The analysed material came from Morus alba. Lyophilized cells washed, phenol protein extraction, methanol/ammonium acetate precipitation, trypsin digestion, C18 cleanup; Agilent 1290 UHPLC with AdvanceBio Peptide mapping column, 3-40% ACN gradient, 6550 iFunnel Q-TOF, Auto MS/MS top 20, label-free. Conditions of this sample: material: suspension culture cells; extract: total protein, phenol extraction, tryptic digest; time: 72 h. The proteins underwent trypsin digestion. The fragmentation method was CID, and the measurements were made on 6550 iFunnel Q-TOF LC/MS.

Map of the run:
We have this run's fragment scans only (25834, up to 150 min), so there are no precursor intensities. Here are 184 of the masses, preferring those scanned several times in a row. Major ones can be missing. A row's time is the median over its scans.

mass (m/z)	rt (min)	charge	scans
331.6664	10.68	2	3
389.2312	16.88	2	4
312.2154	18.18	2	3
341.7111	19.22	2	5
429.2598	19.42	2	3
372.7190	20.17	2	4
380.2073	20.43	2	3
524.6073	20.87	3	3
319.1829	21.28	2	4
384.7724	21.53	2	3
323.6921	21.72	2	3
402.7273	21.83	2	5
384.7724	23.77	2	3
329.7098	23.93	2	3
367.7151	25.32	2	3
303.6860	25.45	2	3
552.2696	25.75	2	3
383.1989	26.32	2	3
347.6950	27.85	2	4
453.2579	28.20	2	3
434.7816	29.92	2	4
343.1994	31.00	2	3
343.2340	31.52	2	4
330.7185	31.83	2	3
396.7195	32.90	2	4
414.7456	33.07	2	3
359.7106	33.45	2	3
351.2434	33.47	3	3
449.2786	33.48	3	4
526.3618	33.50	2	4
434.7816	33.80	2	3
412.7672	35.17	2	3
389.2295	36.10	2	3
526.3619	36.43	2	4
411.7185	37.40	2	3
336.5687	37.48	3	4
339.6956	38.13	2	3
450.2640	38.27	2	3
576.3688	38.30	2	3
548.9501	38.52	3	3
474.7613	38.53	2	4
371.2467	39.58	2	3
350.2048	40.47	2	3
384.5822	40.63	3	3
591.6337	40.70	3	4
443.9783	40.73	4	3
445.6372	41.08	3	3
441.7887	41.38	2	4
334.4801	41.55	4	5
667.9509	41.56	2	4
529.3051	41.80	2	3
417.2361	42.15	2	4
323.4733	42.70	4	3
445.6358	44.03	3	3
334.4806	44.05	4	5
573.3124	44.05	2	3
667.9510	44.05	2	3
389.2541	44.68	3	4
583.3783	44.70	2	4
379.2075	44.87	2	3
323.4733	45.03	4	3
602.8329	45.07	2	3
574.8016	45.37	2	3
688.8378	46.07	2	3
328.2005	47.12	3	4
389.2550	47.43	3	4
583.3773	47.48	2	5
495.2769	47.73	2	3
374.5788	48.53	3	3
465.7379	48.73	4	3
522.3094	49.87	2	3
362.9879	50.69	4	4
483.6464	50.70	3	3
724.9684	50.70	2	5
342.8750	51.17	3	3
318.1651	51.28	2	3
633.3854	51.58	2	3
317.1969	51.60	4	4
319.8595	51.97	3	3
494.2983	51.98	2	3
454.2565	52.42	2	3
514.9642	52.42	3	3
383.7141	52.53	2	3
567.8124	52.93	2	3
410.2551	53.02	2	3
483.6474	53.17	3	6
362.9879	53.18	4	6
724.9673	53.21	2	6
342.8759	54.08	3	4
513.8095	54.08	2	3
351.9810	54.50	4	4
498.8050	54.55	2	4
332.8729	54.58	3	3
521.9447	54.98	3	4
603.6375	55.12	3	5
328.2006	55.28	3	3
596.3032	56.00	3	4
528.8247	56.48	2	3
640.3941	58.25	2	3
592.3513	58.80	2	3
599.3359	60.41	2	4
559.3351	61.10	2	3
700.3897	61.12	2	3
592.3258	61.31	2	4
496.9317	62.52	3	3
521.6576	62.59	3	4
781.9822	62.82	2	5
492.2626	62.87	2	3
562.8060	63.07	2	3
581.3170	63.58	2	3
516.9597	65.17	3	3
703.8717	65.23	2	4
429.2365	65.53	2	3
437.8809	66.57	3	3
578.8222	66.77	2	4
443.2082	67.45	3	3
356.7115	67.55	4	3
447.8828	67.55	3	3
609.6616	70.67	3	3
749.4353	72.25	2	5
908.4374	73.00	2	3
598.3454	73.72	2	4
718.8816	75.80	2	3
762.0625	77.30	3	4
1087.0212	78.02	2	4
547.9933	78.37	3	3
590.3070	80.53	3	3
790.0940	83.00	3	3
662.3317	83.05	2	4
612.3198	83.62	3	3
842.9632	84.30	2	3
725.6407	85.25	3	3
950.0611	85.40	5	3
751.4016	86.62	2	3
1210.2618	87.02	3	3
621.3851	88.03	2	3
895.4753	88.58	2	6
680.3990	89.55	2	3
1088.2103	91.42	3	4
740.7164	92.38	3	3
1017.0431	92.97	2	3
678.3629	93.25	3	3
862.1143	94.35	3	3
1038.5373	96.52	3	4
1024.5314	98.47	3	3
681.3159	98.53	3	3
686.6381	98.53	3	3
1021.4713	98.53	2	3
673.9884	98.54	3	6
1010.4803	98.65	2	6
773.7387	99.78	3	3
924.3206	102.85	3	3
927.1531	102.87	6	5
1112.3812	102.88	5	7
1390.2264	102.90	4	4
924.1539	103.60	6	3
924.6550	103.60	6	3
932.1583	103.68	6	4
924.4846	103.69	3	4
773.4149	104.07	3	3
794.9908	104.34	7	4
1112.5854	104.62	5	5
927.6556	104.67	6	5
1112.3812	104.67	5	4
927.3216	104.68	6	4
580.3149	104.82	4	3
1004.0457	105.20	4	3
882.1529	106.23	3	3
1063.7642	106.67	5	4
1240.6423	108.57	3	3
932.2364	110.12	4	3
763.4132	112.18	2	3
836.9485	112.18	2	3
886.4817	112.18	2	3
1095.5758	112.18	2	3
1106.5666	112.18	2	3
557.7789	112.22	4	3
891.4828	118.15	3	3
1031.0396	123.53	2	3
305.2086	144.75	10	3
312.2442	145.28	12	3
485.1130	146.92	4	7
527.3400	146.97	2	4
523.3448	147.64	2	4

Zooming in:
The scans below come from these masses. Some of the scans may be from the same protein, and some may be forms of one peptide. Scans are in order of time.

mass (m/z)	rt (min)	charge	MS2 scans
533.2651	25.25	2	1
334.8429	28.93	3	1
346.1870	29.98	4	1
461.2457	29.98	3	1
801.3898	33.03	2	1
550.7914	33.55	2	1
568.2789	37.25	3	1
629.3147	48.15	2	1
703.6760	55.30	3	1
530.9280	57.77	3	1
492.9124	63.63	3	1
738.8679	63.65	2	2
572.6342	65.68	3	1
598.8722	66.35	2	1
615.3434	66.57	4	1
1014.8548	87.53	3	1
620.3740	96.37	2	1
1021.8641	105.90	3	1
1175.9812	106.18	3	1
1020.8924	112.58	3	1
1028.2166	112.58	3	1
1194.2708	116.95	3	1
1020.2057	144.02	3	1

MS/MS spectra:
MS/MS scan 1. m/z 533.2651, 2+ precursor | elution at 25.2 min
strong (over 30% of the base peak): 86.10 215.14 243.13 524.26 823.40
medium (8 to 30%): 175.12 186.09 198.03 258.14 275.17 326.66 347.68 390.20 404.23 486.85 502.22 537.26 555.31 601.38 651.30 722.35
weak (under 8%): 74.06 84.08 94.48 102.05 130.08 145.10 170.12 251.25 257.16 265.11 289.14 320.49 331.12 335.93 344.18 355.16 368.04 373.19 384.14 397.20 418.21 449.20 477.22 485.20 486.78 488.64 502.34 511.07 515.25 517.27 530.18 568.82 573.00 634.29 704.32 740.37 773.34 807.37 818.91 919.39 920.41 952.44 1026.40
Fragment ions:
m/z 86.10: imm L/I
m/z 130.08: y1-NH3
m/z 215.14: a2
m/z 243.13: b2
m/z 257.16: y2-H2O
m/z 258.14: y2-NH3
m/z 275.17: y2
m/z 344.18: b3
m/z 390.20: y3
m/z 397.20: b4-H2O
m/z 524.26: prec-H2O++
m/z 537.26: y4
m/z 634.29: y5-NH3
m/z 651.30: y5
m/z 722.35: y6
m/z 773.34: b7-H2O
m/z 823.40: y7
m/z 952.44: y8
Rank 1: LETANFDQK
Probability correct: 99%
Could also be: none in contention
Protein: Chaperonin CPN60-2 (L484_015157, W9SB24, Morus notabilis)

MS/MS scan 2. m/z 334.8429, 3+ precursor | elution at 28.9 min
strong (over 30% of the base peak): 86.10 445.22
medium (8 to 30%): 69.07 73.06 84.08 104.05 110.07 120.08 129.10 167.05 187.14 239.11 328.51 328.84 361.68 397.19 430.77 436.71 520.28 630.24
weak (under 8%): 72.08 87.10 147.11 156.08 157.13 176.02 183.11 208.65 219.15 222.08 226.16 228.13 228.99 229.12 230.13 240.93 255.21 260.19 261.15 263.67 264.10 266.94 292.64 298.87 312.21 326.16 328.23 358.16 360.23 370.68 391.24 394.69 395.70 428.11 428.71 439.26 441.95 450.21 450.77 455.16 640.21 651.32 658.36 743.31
Fragment ions:
m/z 86.10: imm L/I
m/z 104.05: imm M
m/z 110.07: imm H
m/z 129.10: y1-H2O
m/z 147.11: y1
m/z 187.14: a2
m/z 260.19: y2
m/z 326.16: y5++
m/z 328.84: prec-H2O+++
m/z 391.24: y3
m/z 394.69: y6++
m/z 428.71: b7++
m/z 436.71: y7-NH3++
m/z 445.22: y7++
m/z 520.28: y4
m/z 651.32: y5
m/z 743.31: b6
Rank 1: ITHMEMIK
Probability correct: 99%
Could also be: none in contention
Protein: Probable bifunctional methylthioribulose-1-phosphate dehydratase/enolase-phosphatase E1 (L484_011320, W9R946, Morus notabilis)

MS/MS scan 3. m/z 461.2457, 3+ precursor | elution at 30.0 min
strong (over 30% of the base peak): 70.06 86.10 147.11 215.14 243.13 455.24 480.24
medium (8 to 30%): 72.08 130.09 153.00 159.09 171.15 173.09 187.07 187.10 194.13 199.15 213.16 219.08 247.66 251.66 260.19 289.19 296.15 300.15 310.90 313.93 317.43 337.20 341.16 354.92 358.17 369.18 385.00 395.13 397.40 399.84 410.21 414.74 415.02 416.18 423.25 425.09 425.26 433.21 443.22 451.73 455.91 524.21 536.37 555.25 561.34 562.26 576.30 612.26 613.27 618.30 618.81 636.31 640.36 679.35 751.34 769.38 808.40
Fragment ions:
m/z 70.06: imm P
m/z 86.10: imm L/I
m/z 130.09: y1-NH3
m/z 147.11: y1
m/z 260.19: y2
m/z 337.20: y5++
m/z 369.18: b3
m/z 423.25: y3
m/z 455.24: prec-H2O+++
m/z 480.24: b9++
m/z 555.25: b5
m/z 612.26: b6
m/z 618.30: b11++
Rank 1: RPDGEGPHIYLK
Probability correct: 99%
Could also be: none in contention
Protein: Tryptophan synthase (L484_017799, W9RBZ6, Morus notabilis)

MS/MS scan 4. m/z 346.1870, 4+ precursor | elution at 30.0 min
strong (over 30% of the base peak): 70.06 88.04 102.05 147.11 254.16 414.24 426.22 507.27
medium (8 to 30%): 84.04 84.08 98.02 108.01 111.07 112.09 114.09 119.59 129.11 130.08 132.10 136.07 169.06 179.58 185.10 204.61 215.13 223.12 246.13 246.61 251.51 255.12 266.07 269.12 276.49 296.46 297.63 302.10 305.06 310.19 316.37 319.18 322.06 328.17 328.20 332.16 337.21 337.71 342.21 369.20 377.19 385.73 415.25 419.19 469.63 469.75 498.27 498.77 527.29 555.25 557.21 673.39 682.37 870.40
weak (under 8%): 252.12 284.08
Same neutral mass as scan 3, in a different charge state and at about the same time. The peaks in common include that scan's b5, y1 and y5++.
Fragment ions:
m/z 70.06: imm P
m/z 84.04: imm E-H2O
m/z 102.05: imm E
m/z 112.09: imm R-NH3
m/z 147.11: y1
m/z 185.10: b3++
m/z 204.61: b4-H2O++
m/z 254.16: b2
m/z 269.12: b5-H2O++
m/z 276.49: y7+++
m/z 297.63: b6-H2O++
m/z 302.10: internal DGE
m/z 337.21: y5++
m/z 385.73: y6++
m/z 414.24: y7++
m/z 426.22: b4
m/z 469.75: y8-H2O++
m/z 498.27: y9-H2O++
m/z 498.77: y9-NH3++
m/z 507.27: y9++
m/z 527.29: internal HIYL
m/z 555.25: b5
Rank 1: RPDGEGPHIYLK
Probability correct: 98%
Could also be: none in contention
Protein: Tryptophan synthase (L484_017799, W9RBZ6, Morus notabilis)

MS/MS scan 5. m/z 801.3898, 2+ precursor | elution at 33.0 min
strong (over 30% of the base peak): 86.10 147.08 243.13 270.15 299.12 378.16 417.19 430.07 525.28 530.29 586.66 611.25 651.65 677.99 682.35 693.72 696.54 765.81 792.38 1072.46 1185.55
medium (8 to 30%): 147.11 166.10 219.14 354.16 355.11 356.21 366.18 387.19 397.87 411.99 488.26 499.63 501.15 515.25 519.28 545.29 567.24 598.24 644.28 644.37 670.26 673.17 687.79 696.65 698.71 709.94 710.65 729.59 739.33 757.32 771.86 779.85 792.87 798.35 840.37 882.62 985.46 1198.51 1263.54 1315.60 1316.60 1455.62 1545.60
Fragment ions:
m/z 86.10: imm L/I
m/z 147.08: a2
m/z 270.15: b3-H2O
m/z 417.19: b4
m/z 519.28: y4
m/z 530.29: b5
m/z 682.35: y5
m/z 792.38: prec-H2O++
m/z 792.87: prec-NH3++
m/z 985.46: y8
m/z 1072.46: y9
m/z 1185.55: y10
m/z 1198.51: b11
m/z 1455.62: b13
Rank 1: SSIELSTSDYDKEK
Probability correct: 90%
Could also be: none in contention
Protein: Chaperonin CPN60-2 (L484_015157, W9SB24, Morus notabilis)

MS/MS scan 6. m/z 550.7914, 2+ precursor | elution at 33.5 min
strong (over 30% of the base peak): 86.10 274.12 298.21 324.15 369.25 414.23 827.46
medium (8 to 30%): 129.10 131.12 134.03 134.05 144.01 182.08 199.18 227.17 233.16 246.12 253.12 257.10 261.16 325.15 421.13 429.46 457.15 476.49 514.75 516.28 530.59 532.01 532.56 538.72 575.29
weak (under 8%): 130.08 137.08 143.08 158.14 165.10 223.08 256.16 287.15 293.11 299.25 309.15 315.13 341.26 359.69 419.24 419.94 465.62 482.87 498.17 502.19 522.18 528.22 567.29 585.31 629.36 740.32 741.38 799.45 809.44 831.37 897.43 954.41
Fragment ions:
m/z 86.10: imm L/I
m/z 129.10: y1-H2O
m/z 246.12: a2
m/z 274.12: b2
m/z 414.23: y8++
m/z 516.28: y5
m/z 567.29: b5-H2O
m/z 585.31: b5
m/z 629.36: y6
m/z 809.44: y8-H2O
m/z 827.46: y8
Rank 1: LC[Carbamidomethyl]PTLPNGTK
Probability correct: 90%
Could also be: none in contention
Protein: Tryptophan synthase (L484_017799, W9RBZ6, Morus notabilis)

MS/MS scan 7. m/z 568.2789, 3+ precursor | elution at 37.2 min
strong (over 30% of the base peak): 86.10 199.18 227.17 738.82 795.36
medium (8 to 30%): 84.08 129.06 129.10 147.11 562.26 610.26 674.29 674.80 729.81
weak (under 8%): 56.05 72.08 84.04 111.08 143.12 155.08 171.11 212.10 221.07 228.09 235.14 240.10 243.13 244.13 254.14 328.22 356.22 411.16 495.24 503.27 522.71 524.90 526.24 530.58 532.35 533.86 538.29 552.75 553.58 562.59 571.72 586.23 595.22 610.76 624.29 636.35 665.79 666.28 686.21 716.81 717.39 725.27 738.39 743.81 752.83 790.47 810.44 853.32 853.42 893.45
Fragment ions: nothing assigned
Rank 1: none found

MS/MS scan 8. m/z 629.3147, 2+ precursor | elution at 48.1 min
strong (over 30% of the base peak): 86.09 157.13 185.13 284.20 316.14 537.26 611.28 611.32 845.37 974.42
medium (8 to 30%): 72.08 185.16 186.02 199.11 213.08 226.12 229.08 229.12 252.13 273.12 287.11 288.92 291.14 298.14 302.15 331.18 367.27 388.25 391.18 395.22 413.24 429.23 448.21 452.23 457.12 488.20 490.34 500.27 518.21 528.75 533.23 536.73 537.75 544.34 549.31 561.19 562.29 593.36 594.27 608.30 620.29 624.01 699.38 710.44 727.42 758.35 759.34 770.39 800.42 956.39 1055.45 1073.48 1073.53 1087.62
Fragment ions:
m/z 72.08: imm V
m/z 86.09: imm L/I
m/z 185.13: b2
m/z 229.12: internal VE
m/z 273.12: y2-NH3
m/z 284.20: b3
m/z 395.22: b4-H2O
m/z 413.24: b4
m/z 429.23: internal LVES
m/z 448.21: y4
m/z 500.27: b5
m/z 537.26: y9++
m/z 611.28: y5
m/z 758.35: y6
m/z 845.37: y7
m/z 974.42: y8
m/z 1073.48: y9
Rank 1: ALVESFYGTDR
Probability correct: 90%
Could also be: none in contention
Protein: Plastid-lipid-associated protein (L484_014140, W9R965, Morus notabilis)

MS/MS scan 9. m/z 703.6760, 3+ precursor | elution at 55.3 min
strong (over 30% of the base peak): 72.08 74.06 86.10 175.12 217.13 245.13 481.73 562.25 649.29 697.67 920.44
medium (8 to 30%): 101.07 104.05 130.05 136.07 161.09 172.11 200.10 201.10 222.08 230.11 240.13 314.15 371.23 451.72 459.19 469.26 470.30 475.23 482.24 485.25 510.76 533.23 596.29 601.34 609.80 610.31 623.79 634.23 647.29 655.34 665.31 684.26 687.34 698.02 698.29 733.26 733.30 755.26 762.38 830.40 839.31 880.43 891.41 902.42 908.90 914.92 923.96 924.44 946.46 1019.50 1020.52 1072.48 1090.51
Fragment ions:
m/z 72.08: imm V
m/z 74.06: imm T
m/z 86.10: imm L/I
m/z 101.07: imm Q
m/z 104.05: imm M
m/z 172.11: internal AQ-CO
m/z 175.12: y1
m/z 200.10: internal AQ
m/z 217.13: a2
m/z 245.13: b2
m/z 314.15: b3-H2O
m/z 451.72: y9-H2O++
m/z 475.23: y4
m/z 562.25: y5
m/z 609.80: y12++
m/z 649.29: b6
m/z 697.67: prec-H2O+++
m/z 762.38: y7
m/z 830.40: y16-NH3++
m/z 880.43: y17-H2O++
m/z 891.41: b8
m/z 902.42: y9-H2O
m/z 920.44: y9
m/z 923.96: y18-H2O++
m/z 924.44: y18-NH3++
m/z 1019.50: y10
m/z 1072.48: b10-H2O
m/z 1090.51: b10
Rank 1: MISTSEEIAQVGTISSNGER
Probability correct: 90%
Could also be: none in contention
Protein: Chaperonin CPN60-2 (L484_015157, W9SB24, Morus notabilis)

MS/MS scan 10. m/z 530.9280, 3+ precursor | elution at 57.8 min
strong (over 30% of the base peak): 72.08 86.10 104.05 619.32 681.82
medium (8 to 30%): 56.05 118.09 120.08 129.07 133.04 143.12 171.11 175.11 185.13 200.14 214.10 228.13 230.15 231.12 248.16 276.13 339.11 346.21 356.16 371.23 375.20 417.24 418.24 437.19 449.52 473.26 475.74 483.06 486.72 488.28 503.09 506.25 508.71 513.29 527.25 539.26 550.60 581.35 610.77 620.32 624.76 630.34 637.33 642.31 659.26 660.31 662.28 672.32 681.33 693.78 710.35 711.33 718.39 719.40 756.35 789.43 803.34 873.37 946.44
Fragment ions:
m/z 72.08: imm V
m/z 86.10: imm L/I
m/z 104.05: imm M
m/z 133.04: imm C(cam)
m/z 143.12: a2
m/z 171.11: b2
m/z 417.24: y3
m/z 488.28: y4
m/z 539.26: y10++
m/z 619.32: y5
m/z 642.31: b7
m/z 718.39: y6
m/z 789.43: y7
m/z 873.37: b9
Rank 1: VAE[Methyl]EAGAC[Carbamidomethyl]AVMALER
Probability correct: 45%
Could also be: VAEE[Methyl]AGAC[Carbamidomethyl]AVMALER - 40%; anything else - 15%
Protein: pyridoxal 5'-phosphate synthase (glutamine hydrolyzing) (L484_022003, W9RXB1, Morus notabilis)

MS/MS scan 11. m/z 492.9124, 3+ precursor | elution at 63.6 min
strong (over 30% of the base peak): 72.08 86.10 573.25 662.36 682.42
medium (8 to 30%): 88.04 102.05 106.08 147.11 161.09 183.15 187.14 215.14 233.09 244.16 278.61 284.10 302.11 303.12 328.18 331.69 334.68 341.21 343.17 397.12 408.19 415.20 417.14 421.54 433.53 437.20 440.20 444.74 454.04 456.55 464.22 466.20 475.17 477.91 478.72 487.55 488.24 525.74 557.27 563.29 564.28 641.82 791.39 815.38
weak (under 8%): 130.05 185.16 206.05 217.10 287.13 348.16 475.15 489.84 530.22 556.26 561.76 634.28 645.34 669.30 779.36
Fragment ions:
m/z 72.08: imm V
m/z 86.10: imm L/I
m/z 88.04: imm D
m/z 147.11: y1
m/z 187.14: a2
m/z 215.14: b2
m/z 328.18: internal EVV
m/z 421.54: y11+++
m/z 464.22: y4
m/z 563.29: y5
m/z 573.25: b5
m/z 662.36: y6
m/z 669.30: b6-NH3
m/z 791.39: y7
m/z 815.38: b7
Rank 1: TLDNELEVVEGMK
Probability correct: 99%
Could also be: none in contention
Protein: Chaperonin CPN60-2 (L484_015157, W9SB24, Morus notabilis)

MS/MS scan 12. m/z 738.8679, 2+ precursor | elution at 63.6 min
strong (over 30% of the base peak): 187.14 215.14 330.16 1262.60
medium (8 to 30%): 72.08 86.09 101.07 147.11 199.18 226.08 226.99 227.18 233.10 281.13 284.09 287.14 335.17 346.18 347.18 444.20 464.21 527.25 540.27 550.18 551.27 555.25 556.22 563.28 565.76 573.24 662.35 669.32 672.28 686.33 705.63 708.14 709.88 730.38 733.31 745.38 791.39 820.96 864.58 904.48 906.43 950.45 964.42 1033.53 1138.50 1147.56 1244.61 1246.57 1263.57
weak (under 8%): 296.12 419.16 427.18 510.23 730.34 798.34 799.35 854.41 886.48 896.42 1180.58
The same neutral mass as scan 11, at another charge and at about the same time. Shared peaks include scan 11's b2, b5, y1, y4, y5, y6 and y7.
Fragment ions:
m/z 72.08: imm V
m/z 86.09: imm L/I
m/z 147.11: y1
m/z 187.14: a2
m/z 215.14: b2
m/z 330.16: b3
m/z 335.17: y3
m/z 427.18: b4-NH3
m/z 444.20: b4
m/z 464.21: y4
m/z 555.25: b5-H2O
m/z 556.22: b5-NH3
m/z 563.28: y5
m/z 565.76: y10-NH3++
m/z 573.24: b5
m/z 662.35: y6
m/z 669.32: b6-NH3
m/z 686.33: b6
m/z 730.34: prec-NH3++
m/z 791.39: y7
m/z 798.34: b7-NH3
m/z 886.48: y8-H2O
m/z 896.42: b8-H2O
m/z 904.48: y8
m/z 1033.53: y9
m/z 1147.56: y10
m/z 1262.60: y11
Rank 1: TLDNELEVVEGMK
Probability correct: 99%
Could also be: none in contention
Protein: Chaperonin CPN60-2 (L484_015157, W9SB24, Morus notabilis)

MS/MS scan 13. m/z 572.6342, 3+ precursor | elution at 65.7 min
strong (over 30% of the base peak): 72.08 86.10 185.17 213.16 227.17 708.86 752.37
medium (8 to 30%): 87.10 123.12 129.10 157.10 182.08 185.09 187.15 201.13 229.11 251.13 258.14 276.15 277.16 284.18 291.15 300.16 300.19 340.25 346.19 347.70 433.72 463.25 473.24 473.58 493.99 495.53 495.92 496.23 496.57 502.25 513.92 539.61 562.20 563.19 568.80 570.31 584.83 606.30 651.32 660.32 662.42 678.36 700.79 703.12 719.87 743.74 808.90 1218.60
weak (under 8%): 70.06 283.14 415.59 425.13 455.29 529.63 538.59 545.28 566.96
Fragment ions:
m/z 70.06: imm P
m/z 72.08: imm V
m/z 86.10: imm L/I
m/z 129.10: y1-H2O
m/z 185.09: internal SP
m/z 185.17: a2
m/z 213.16: b2
m/z 229.11: internal LD
m/z 258.14: y2-H2O
m/z 276.15: y2
m/z 300.19: b3
m/z 539.61: y14+++
m/z 545.28: y9++
m/z 566.96: prec-NH3+++
m/z 651.32: y11-H2O++
m/z 660.32: y11++
m/z 708.86: y12++
m/z 752.37: y13++
m/z 808.90: y14++
m/z 1218.60: y10
Rank 1: VLSPTESFIHTLDEK
Probability correct: 99%
Could also be: none in contention
Protein: a variant or close relative of ATP citrate synthase (L484_027742, W9RKQ8, Morus notabilis)

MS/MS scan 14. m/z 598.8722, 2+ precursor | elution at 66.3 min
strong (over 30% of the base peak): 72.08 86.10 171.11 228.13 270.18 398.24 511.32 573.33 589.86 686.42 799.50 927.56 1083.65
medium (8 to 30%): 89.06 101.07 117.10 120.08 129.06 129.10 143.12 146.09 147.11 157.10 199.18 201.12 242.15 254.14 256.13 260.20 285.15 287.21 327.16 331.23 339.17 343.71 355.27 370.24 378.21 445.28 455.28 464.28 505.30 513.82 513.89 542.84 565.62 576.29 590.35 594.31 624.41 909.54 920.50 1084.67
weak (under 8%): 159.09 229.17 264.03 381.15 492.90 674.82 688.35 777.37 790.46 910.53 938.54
Fragment ions:
m/z 72.08: imm V
m/z 86.10: imm L/I
m/z 129.10: y1-H2O
m/z 143.12: a2
m/z 147.11: y1
m/z 157.10: internal GV
m/z 171.11: b2
m/z 228.13: internal VQ
m/z 242.15: internal QI
m/z 260.20: y2
m/z 270.18: b3
m/z 285.15: internal GVQ
m/z 331.23: y3
m/z 370.24: a4
m/z 398.24: b4
m/z 445.28: y4
m/z 464.28: y8++
m/z 505.30: y9-NH3++
m/z 511.32: b5
m/z 513.82: y9++
m/z 573.33: y5
m/z 589.86: prec-H2O++
m/z 590.35: prec-NH3++
m/z 624.41: b6
m/z 686.42: y6
m/z 799.50: y7
m/z 910.53: y8-NH3
m/z 927.56: y8
m/z 1083.65: y10
Rank 1: IGVQIIQNALK
Probability correct: 50%
Could also be: IGVQIIQNAIK - 50%
Protein: Chaperonin CPN60-2 (L484_015157, W9SB24, Morus notabilis)

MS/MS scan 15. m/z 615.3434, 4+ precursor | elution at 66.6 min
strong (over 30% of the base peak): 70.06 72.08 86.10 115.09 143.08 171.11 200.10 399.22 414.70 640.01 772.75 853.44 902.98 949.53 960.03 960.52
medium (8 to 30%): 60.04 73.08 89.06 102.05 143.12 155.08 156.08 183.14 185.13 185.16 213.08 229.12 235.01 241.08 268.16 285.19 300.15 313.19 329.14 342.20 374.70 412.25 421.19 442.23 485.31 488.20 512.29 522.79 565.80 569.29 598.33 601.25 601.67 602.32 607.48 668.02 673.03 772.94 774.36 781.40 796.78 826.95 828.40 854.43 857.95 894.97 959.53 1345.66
Fragment ions:
m/z 60.04: imm S
m/z 70.06: imm P
m/z 72.08: imm V
m/z 86.10: imm L/I
m/z 102.05: imm E
m/z 115.09: a2
m/z 143.08: b2
m/z 200.10: b3
m/z 313.19: b4
m/z 399.22: internal GLEV
m/z 442.23: b5
m/z 569.29: y16+++
m/z 602.32: y17+++
m/z 640.01: y18+++
m/z 673.03: y19+++
m/z 772.75: y22+++
m/z 828.40: y7
m/z 853.44: y16++
m/z 902.98: y17++
m/z 959.53: y18++
m/z 960.03: y18++ isotope
m/z 1345.66: y13-H2O
Rank 1: AAGLEVIVSVRPGNGPLPENHGFK
Probability correct: 90%
Could also be: none in contention
Protein: Probable bifunctional methylthioribulose-1-phosphate dehydratase/enolase-phosphatase E1 (L484_011320, W9R946, Morus notabilis)

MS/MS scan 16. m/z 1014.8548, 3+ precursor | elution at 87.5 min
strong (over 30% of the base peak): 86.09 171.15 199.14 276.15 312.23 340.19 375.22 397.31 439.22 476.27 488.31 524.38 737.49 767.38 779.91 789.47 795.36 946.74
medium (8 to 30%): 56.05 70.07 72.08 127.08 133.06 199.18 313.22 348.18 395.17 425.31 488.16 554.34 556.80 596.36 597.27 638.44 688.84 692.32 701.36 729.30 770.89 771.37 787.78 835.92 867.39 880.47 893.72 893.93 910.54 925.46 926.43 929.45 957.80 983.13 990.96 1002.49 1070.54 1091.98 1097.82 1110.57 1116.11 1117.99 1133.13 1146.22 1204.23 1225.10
Fragment ions:
m/z 72.08: imm V
m/z 86.09: imm L/I
m/z 171.15: a2
m/z 199.14: b2
m/z 276.15: y2
m/z 312.23: b3
m/z 397.31: a4
m/z 425.31: b4
m/z 439.22: y3
m/z 524.38: b5
m/z 737.49: b7
m/z 767.38: y6
m/z 880.47: y7
m/z 1110.57: y9
m/z 1117.99: y19++
Rank 1: VVLIVNVASQC[Carbamidomethyl]GLTNSNYTELSQLYEK
Probability correct: 90%
Could also be: none in contention
Protein: Glutathione peroxidase (L484_024293, W9QH65, Morus notabilis)

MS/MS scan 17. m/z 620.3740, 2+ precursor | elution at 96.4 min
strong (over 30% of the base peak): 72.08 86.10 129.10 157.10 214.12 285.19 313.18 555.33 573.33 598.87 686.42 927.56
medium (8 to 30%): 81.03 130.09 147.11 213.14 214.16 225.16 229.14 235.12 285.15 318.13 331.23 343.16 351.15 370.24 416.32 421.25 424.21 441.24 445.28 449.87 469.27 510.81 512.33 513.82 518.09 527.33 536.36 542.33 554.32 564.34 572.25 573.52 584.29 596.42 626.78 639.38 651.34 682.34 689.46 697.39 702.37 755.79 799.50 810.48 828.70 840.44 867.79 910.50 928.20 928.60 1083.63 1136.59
Fragment ions:
m/z 72.08: imm V
m/z 86.10: imm L/I
m/z 129.10: a1
m/z 147.11: y1
m/z 157.10: b1
m/z 214.12: b2
m/z 285.19: a3
m/z 313.18: b3
m/z 331.23: y3
m/z 424.21: b4-NH3
m/z 441.24: b4
m/z 445.28: y4
m/z 513.82: y9++
m/z 542.33: y10++
m/z 554.32: b5
m/z 573.33: y5
m/z 686.42: y6
m/z 799.50: y7
m/z 927.56: y8
m/z 1083.63: y10
Rank 1: [Carbamyl]-IGVQIIQNALK
Probability correct: 75%
Could also be: [Carbamyl]-IGVQIIQNAIK - 15%
Protein: Chaperonin CPN60-2 (L484_015157, W9SB24, Morus notabilis)

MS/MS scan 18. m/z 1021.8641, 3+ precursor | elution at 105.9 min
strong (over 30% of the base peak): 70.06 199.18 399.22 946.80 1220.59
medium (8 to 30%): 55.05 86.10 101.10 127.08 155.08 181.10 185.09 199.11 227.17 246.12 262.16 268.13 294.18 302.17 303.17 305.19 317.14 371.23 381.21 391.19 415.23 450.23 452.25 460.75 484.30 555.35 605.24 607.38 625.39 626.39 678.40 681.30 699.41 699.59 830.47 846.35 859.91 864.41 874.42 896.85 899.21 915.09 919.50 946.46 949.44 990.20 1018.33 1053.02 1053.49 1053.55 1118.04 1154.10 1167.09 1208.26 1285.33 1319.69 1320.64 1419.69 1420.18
Fragment ions: nothing assigned
Rank 1: unidentified

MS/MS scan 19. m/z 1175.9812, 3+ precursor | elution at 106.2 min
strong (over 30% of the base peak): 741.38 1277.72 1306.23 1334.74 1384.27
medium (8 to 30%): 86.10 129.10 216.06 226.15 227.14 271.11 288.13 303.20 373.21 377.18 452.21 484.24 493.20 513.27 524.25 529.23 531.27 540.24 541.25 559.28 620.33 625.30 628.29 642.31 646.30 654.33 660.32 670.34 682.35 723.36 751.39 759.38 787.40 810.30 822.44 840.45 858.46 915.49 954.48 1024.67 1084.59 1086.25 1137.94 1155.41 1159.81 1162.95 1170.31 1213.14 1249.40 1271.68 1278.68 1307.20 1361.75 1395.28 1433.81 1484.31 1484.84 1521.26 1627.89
Fragment ions:
m/z 86.10: imm L/I
m/z 226.15: y2-H2O
m/z 227.14: y2-NH3
m/z 373.21: b4
m/z 377.18: internal YNV
m/z 559.28: b6
m/z 620.33: y5
m/z 642.31: b7-H2O
m/z 660.32: b7
m/z 741.38: b8-H2O
m/z 759.38: b8
m/z 840.45: b9-H2O
m/z 858.46: b9
m/z 915.49: b10
m/z 954.48: b11-H2O
m/z 1170.31: prec-NH3+++
m/z 1277.72: y24++
m/z 1306.23: y25++
m/z 1334.74: y26++
m/z 1361.75: y12
m/z 1384.27: y27++
m/z 1433.81: y28++
m/z 1484.31: y29++
m/z 1627.89: y32++
Rank 1: ASITDATVVGGPSLNGLALAVEKPGLFIVDYNVPK
Probability correct: 90%
Could also be: none in contention
Protein: Outer envelope pore protein 24 (L484_021189, W9SHG8, Morus notabilis)

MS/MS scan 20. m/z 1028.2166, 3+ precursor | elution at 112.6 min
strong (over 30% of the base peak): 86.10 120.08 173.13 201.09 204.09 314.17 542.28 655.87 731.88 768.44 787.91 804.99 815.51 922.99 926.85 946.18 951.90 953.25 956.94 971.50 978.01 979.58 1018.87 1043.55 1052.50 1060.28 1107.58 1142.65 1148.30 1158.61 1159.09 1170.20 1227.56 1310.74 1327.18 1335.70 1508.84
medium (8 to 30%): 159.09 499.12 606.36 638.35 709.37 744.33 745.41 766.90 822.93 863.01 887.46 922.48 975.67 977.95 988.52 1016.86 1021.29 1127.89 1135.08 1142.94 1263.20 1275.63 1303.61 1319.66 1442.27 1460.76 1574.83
Fragment ions:
m/z 86.10: imm L/I
m/z 201.09: b2
m/z 314.17: b3
m/z 542.28: b5
m/z 655.87: y13++
m/z 768.44: b7
m/z 815.51: y8
m/z 978.01: y19-H2O++
m/z 1043.55: y20++
m/z 1107.58: y21++
m/z 1142.65: y11
m/z 1310.74: y13
m/z 1327.18: y25-NH3++
m/z 1335.70: y25++
m/z 1460.76: b13
m/z 1508.84: y15
m/z 1574.83: b14
Rank 1: AEIVELITQLEAQNPTPAPTEALSLLNGK and a sodium ion in place of a proton (+21.982 Da), position not fixed by the fragments
Probability correct: 40%
Could also be: anything else - 60%
Protein: Plastid-lipid-associated protein (L484_014140, W9R965, Morus notabilis), if the peptide is right

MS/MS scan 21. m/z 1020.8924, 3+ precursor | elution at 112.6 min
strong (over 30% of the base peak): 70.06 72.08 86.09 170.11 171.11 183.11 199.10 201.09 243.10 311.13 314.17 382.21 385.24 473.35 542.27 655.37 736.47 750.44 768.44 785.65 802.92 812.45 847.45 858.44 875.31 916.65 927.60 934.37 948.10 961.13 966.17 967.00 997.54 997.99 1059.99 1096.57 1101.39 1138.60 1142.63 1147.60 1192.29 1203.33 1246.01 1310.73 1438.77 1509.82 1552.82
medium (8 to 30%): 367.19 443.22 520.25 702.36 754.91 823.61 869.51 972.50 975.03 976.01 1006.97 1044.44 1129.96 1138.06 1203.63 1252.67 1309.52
Fragment ions:
m/z 70.06: imm P
m/z 72.08: imm V
m/z 86.09: imm L/I
m/z 201.09: b2
m/z 314.17: b3
m/z 385.24: internal ALSL
m/z 542.27: b5
m/z 655.37: b6
m/z 750.44: b7-H2O
m/z 754.91: y15++
m/z 768.44: b7
m/z 802.92: y16-H2O++
m/z 869.51: b8
m/z 967.00: y19-H2O++
m/z 976.01: y19++
m/z 997.54: b9
m/z 1096.57: y21++
m/z 1138.60: y22-NH3++
m/z 1142.63: y11
m/z 1203.63: y23++
m/z 1310.73: b12
m/z 1438.77: b13
m/z 1552.82: b14
Rank 1: AEIVELITQLEAQNPTPAPTEALSLLNGK
Probability correct: 90%
Could also be: none in contention
Protein: Plastid-lipid-associated protein (L484_014140, W9R965, Morus notabilis)

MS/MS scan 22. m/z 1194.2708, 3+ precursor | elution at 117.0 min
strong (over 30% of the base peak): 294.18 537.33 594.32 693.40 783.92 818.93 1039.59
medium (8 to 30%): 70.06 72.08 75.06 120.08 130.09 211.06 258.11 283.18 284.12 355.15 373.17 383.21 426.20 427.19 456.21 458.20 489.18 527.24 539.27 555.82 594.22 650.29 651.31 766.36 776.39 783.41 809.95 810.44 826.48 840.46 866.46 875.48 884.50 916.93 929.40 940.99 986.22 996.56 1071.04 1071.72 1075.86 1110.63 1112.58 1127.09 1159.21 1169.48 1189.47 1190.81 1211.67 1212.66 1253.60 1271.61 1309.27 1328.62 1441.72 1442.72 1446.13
Fragment ions:
m/z 70.06: imm P
m/z 72.08: imm V
m/z 120.08: imm F
m/z 130.09: y1-NH3
m/z 258.11: internal ADA
m/z 284.12: internal PAD
m/z 294.18: y2
m/z 426.20: internal PADAA
m/z 537.33: b5
m/z 594.32: y6
m/z 693.40: y7
m/z 776.39: y15-H2O++
m/z 826.48: b8
m/z 840.46: y8
m/z 996.56: y10
m/z 1039.59: b11
m/z 1110.63: b12
m/z 1211.67: b13
m/z 1212.66: b13 isotope
m/z 1253.60: y12-H2O
m/z 1271.61: y12
m/z 1328.62: y13
m/z 1441.72: y14
m/z 1442.72: y14 isotope
Rank 1: LPVVQFAAGGVATPADAALMMQLGC[Carbamidomethyl]DGVFVGSGVFK
Probability correct: 90%
Could also be: none in contention
Protein: pyridoxal 5'-phosphate synthase (glutamine hydrolyzing) (L484_022003, W9RXB1, Morus notabilis)

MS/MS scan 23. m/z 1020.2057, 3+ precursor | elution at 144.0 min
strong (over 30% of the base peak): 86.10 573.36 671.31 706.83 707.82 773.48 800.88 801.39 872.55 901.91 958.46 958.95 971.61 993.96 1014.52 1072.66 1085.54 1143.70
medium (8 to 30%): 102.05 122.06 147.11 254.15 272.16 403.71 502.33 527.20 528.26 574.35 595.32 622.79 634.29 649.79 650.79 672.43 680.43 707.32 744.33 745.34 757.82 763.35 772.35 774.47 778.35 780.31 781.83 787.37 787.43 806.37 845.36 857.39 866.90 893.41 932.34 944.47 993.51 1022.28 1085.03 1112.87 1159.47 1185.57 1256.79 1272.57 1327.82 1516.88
Fragment ions:
m/z 86.10: imm L/I
m/z 147.11: y1
m/z 502.33: y4
m/z 573.36: y5
m/z 671.31: b11-H2O++
m/z 672.43: y6
m/z 707.32: b12-NH3++
m/z 763.35: b13-H2O++
m/z 772.35: b13++
m/z 773.48: y7
m/z 800.88: b14++
m/z 857.39: b15-H2O++
m/z 872.55: y8
m/z 893.41: b16-NH3++
m/z 901.91: b16++
m/z 958.46: b17++
m/z 971.61: y9
m/z 1014.52: prec-NH3+++
m/z 1072.66: y10
m/z 1085.03: b20-H2O++
m/z 1085.54: b20-H2O++ isotope
m/z 1143.70: y11
m/z 1159.47: b9
m/z 1185.57: b22-NH3++
m/z 1256.79: y12
m/z 1272.57: b10
m/z 1327.82: y13
Rank 1: YMQQHNEVELSALGMAIATVVTVAEILK
Probability correct: 99%
Could also be: none in contention
Protein: DNA/RNA-binding protein Alba-like domain-containing protein (L484_022390, W9QSY7, Morus notabilis)

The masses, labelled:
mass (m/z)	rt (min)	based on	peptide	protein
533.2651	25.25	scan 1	LETANFDQK	Chaperonin CPN60-2 (W9SB24)
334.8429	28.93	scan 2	ITHMEMIK	Probable bifunctional methylthioribulose-1-phosphate dehydratase/enolase-phosphatase E1 (W9R946)
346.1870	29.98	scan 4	RPDGEGPHIYLK	Tryptophan synthase (W9RBZ6)
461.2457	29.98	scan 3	RPDGEGPHIYLK	Tryptophan synthase (W9RBZ6)
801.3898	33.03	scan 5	SSIELSTSDYDKEK	Chaperonin CPN60-2 (W9SB24)
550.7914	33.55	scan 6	LC[Carbamidomethyl]PTLPNGTK	Tryptophan synthase (W9RBZ6)
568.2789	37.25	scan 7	not assigned	-
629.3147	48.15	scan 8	ALVESFYGTDR	Plastid-lipid-associated protein (W9R965)
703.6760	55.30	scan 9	MISTSEEIAQVGTISSNGER	Chaperonin CPN60-2 (W9SB24)
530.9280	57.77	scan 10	VAE[Methyl]EAGAC[Carbamidomethyl]AVMALER (site uncertain)	pyridoxal 5'-phosphate synthase (glutamine hydrolyzing) (W9RXB1)
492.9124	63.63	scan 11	TLDNELEVVEGMK	Chaperonin CPN60-2 (W9SB24)
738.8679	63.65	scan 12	TLDNELEVVEGMK	Chaperonin CPN60-2 (W9SB24)
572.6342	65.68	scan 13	VLSPTESFIHTLDEK	a variant or close relative of ATP citrate synthase (W9RKQ8)
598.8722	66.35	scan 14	IGVQIIQNALK (I or L uncertain)	Chaperonin CPN60-2 (W9SB24)
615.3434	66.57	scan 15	AAGLEVIVSVRPGNGPLPENHGFK	Probable bifunctional methylthioribulose-1-phosphate dehydratase/enolase-phosphatase E1 (W9R946)
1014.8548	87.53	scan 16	VVLIVNVASQC[Carbamidomethyl]GLTNSNYTELSQLYEK	Glutathione peroxidase (W9QH65)
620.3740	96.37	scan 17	[Carbamyl]-IGVQIIQNALK (I or L uncertain)	Chaperonin CPN60-2 (W9SB24)
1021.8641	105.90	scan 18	not assigned	-
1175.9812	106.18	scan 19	ASITDATVVGGPSLNGLALAVEKPGLFIVDYNVPK	Outer envelope pore protein 24 (W9SHG8)
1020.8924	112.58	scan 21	AEIVELITQLEAQNPTPAPTEALSLLNGK	Plastid-lipid-associated protein (W9R965)
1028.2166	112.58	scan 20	AEIVELITQLEAQNPTPAPTEALSLLNGK and a sodium ion in place of a proton (+21.982 Da), position not fixed by the fragments (only a guess)	Plastid-lipid-associated protein (W9R965), if the peptide is right
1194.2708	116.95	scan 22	LPVVQFAAGGVATPADAALMMQLGC[Carbamidomethyl]DGVFVGSGVFK	pyridoxal 5'-phosphate synthase (glutamine hydrolyzing) (W9RXB1)
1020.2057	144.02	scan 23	YMQQHNEVELSALGMAIATVVTVAEILK	DNA/RNA-binding protein Alba-like domain-containing protein (W9QSY7)

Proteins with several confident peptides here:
- Scans 1, 5, 9, 11, 12, 14 and 17: 5 peptides of Chaperonin CPN60-2 (L484_015157, W9SB24, Morus notabilis). These scans cover residues 168-187, 213-225, 382-395 and 460-479 of its 574 residues.
- Scans 2 and 15: 2 peptides of Probable bifunctional methylthioribulose-1-phosphate dehydratase/enolase-phosphatase E1 (L484_011320, W9R946, Morus notabilis). These scans cover residues 173-180 and 512-535 of its 543 residues.
- Scans 3, 4 and 6: 2 peptides of Tryptophan synthase (L484_017799, W9RBZ6, Morus notabilis). These scans cover residues 143-154 and 439-448 of its 552 residues.
- Scans 8 and 21: 2 peptides of Plastid-lipid-associated protein (L484_014140, W9R965, Morus notabilis). These scans cover residues 103-113 and 123-151 of its 324 residues. Scan 20 may belong here too.
- Scans 10 and 22: 2 peptides of pyridoxal 5'-phosphate synthase (glutamine hydrolyzing) (L484_022003, W9RXB1, Morus notabilis). These scans cover residues 50-64 and 222-257 of its 310 residues.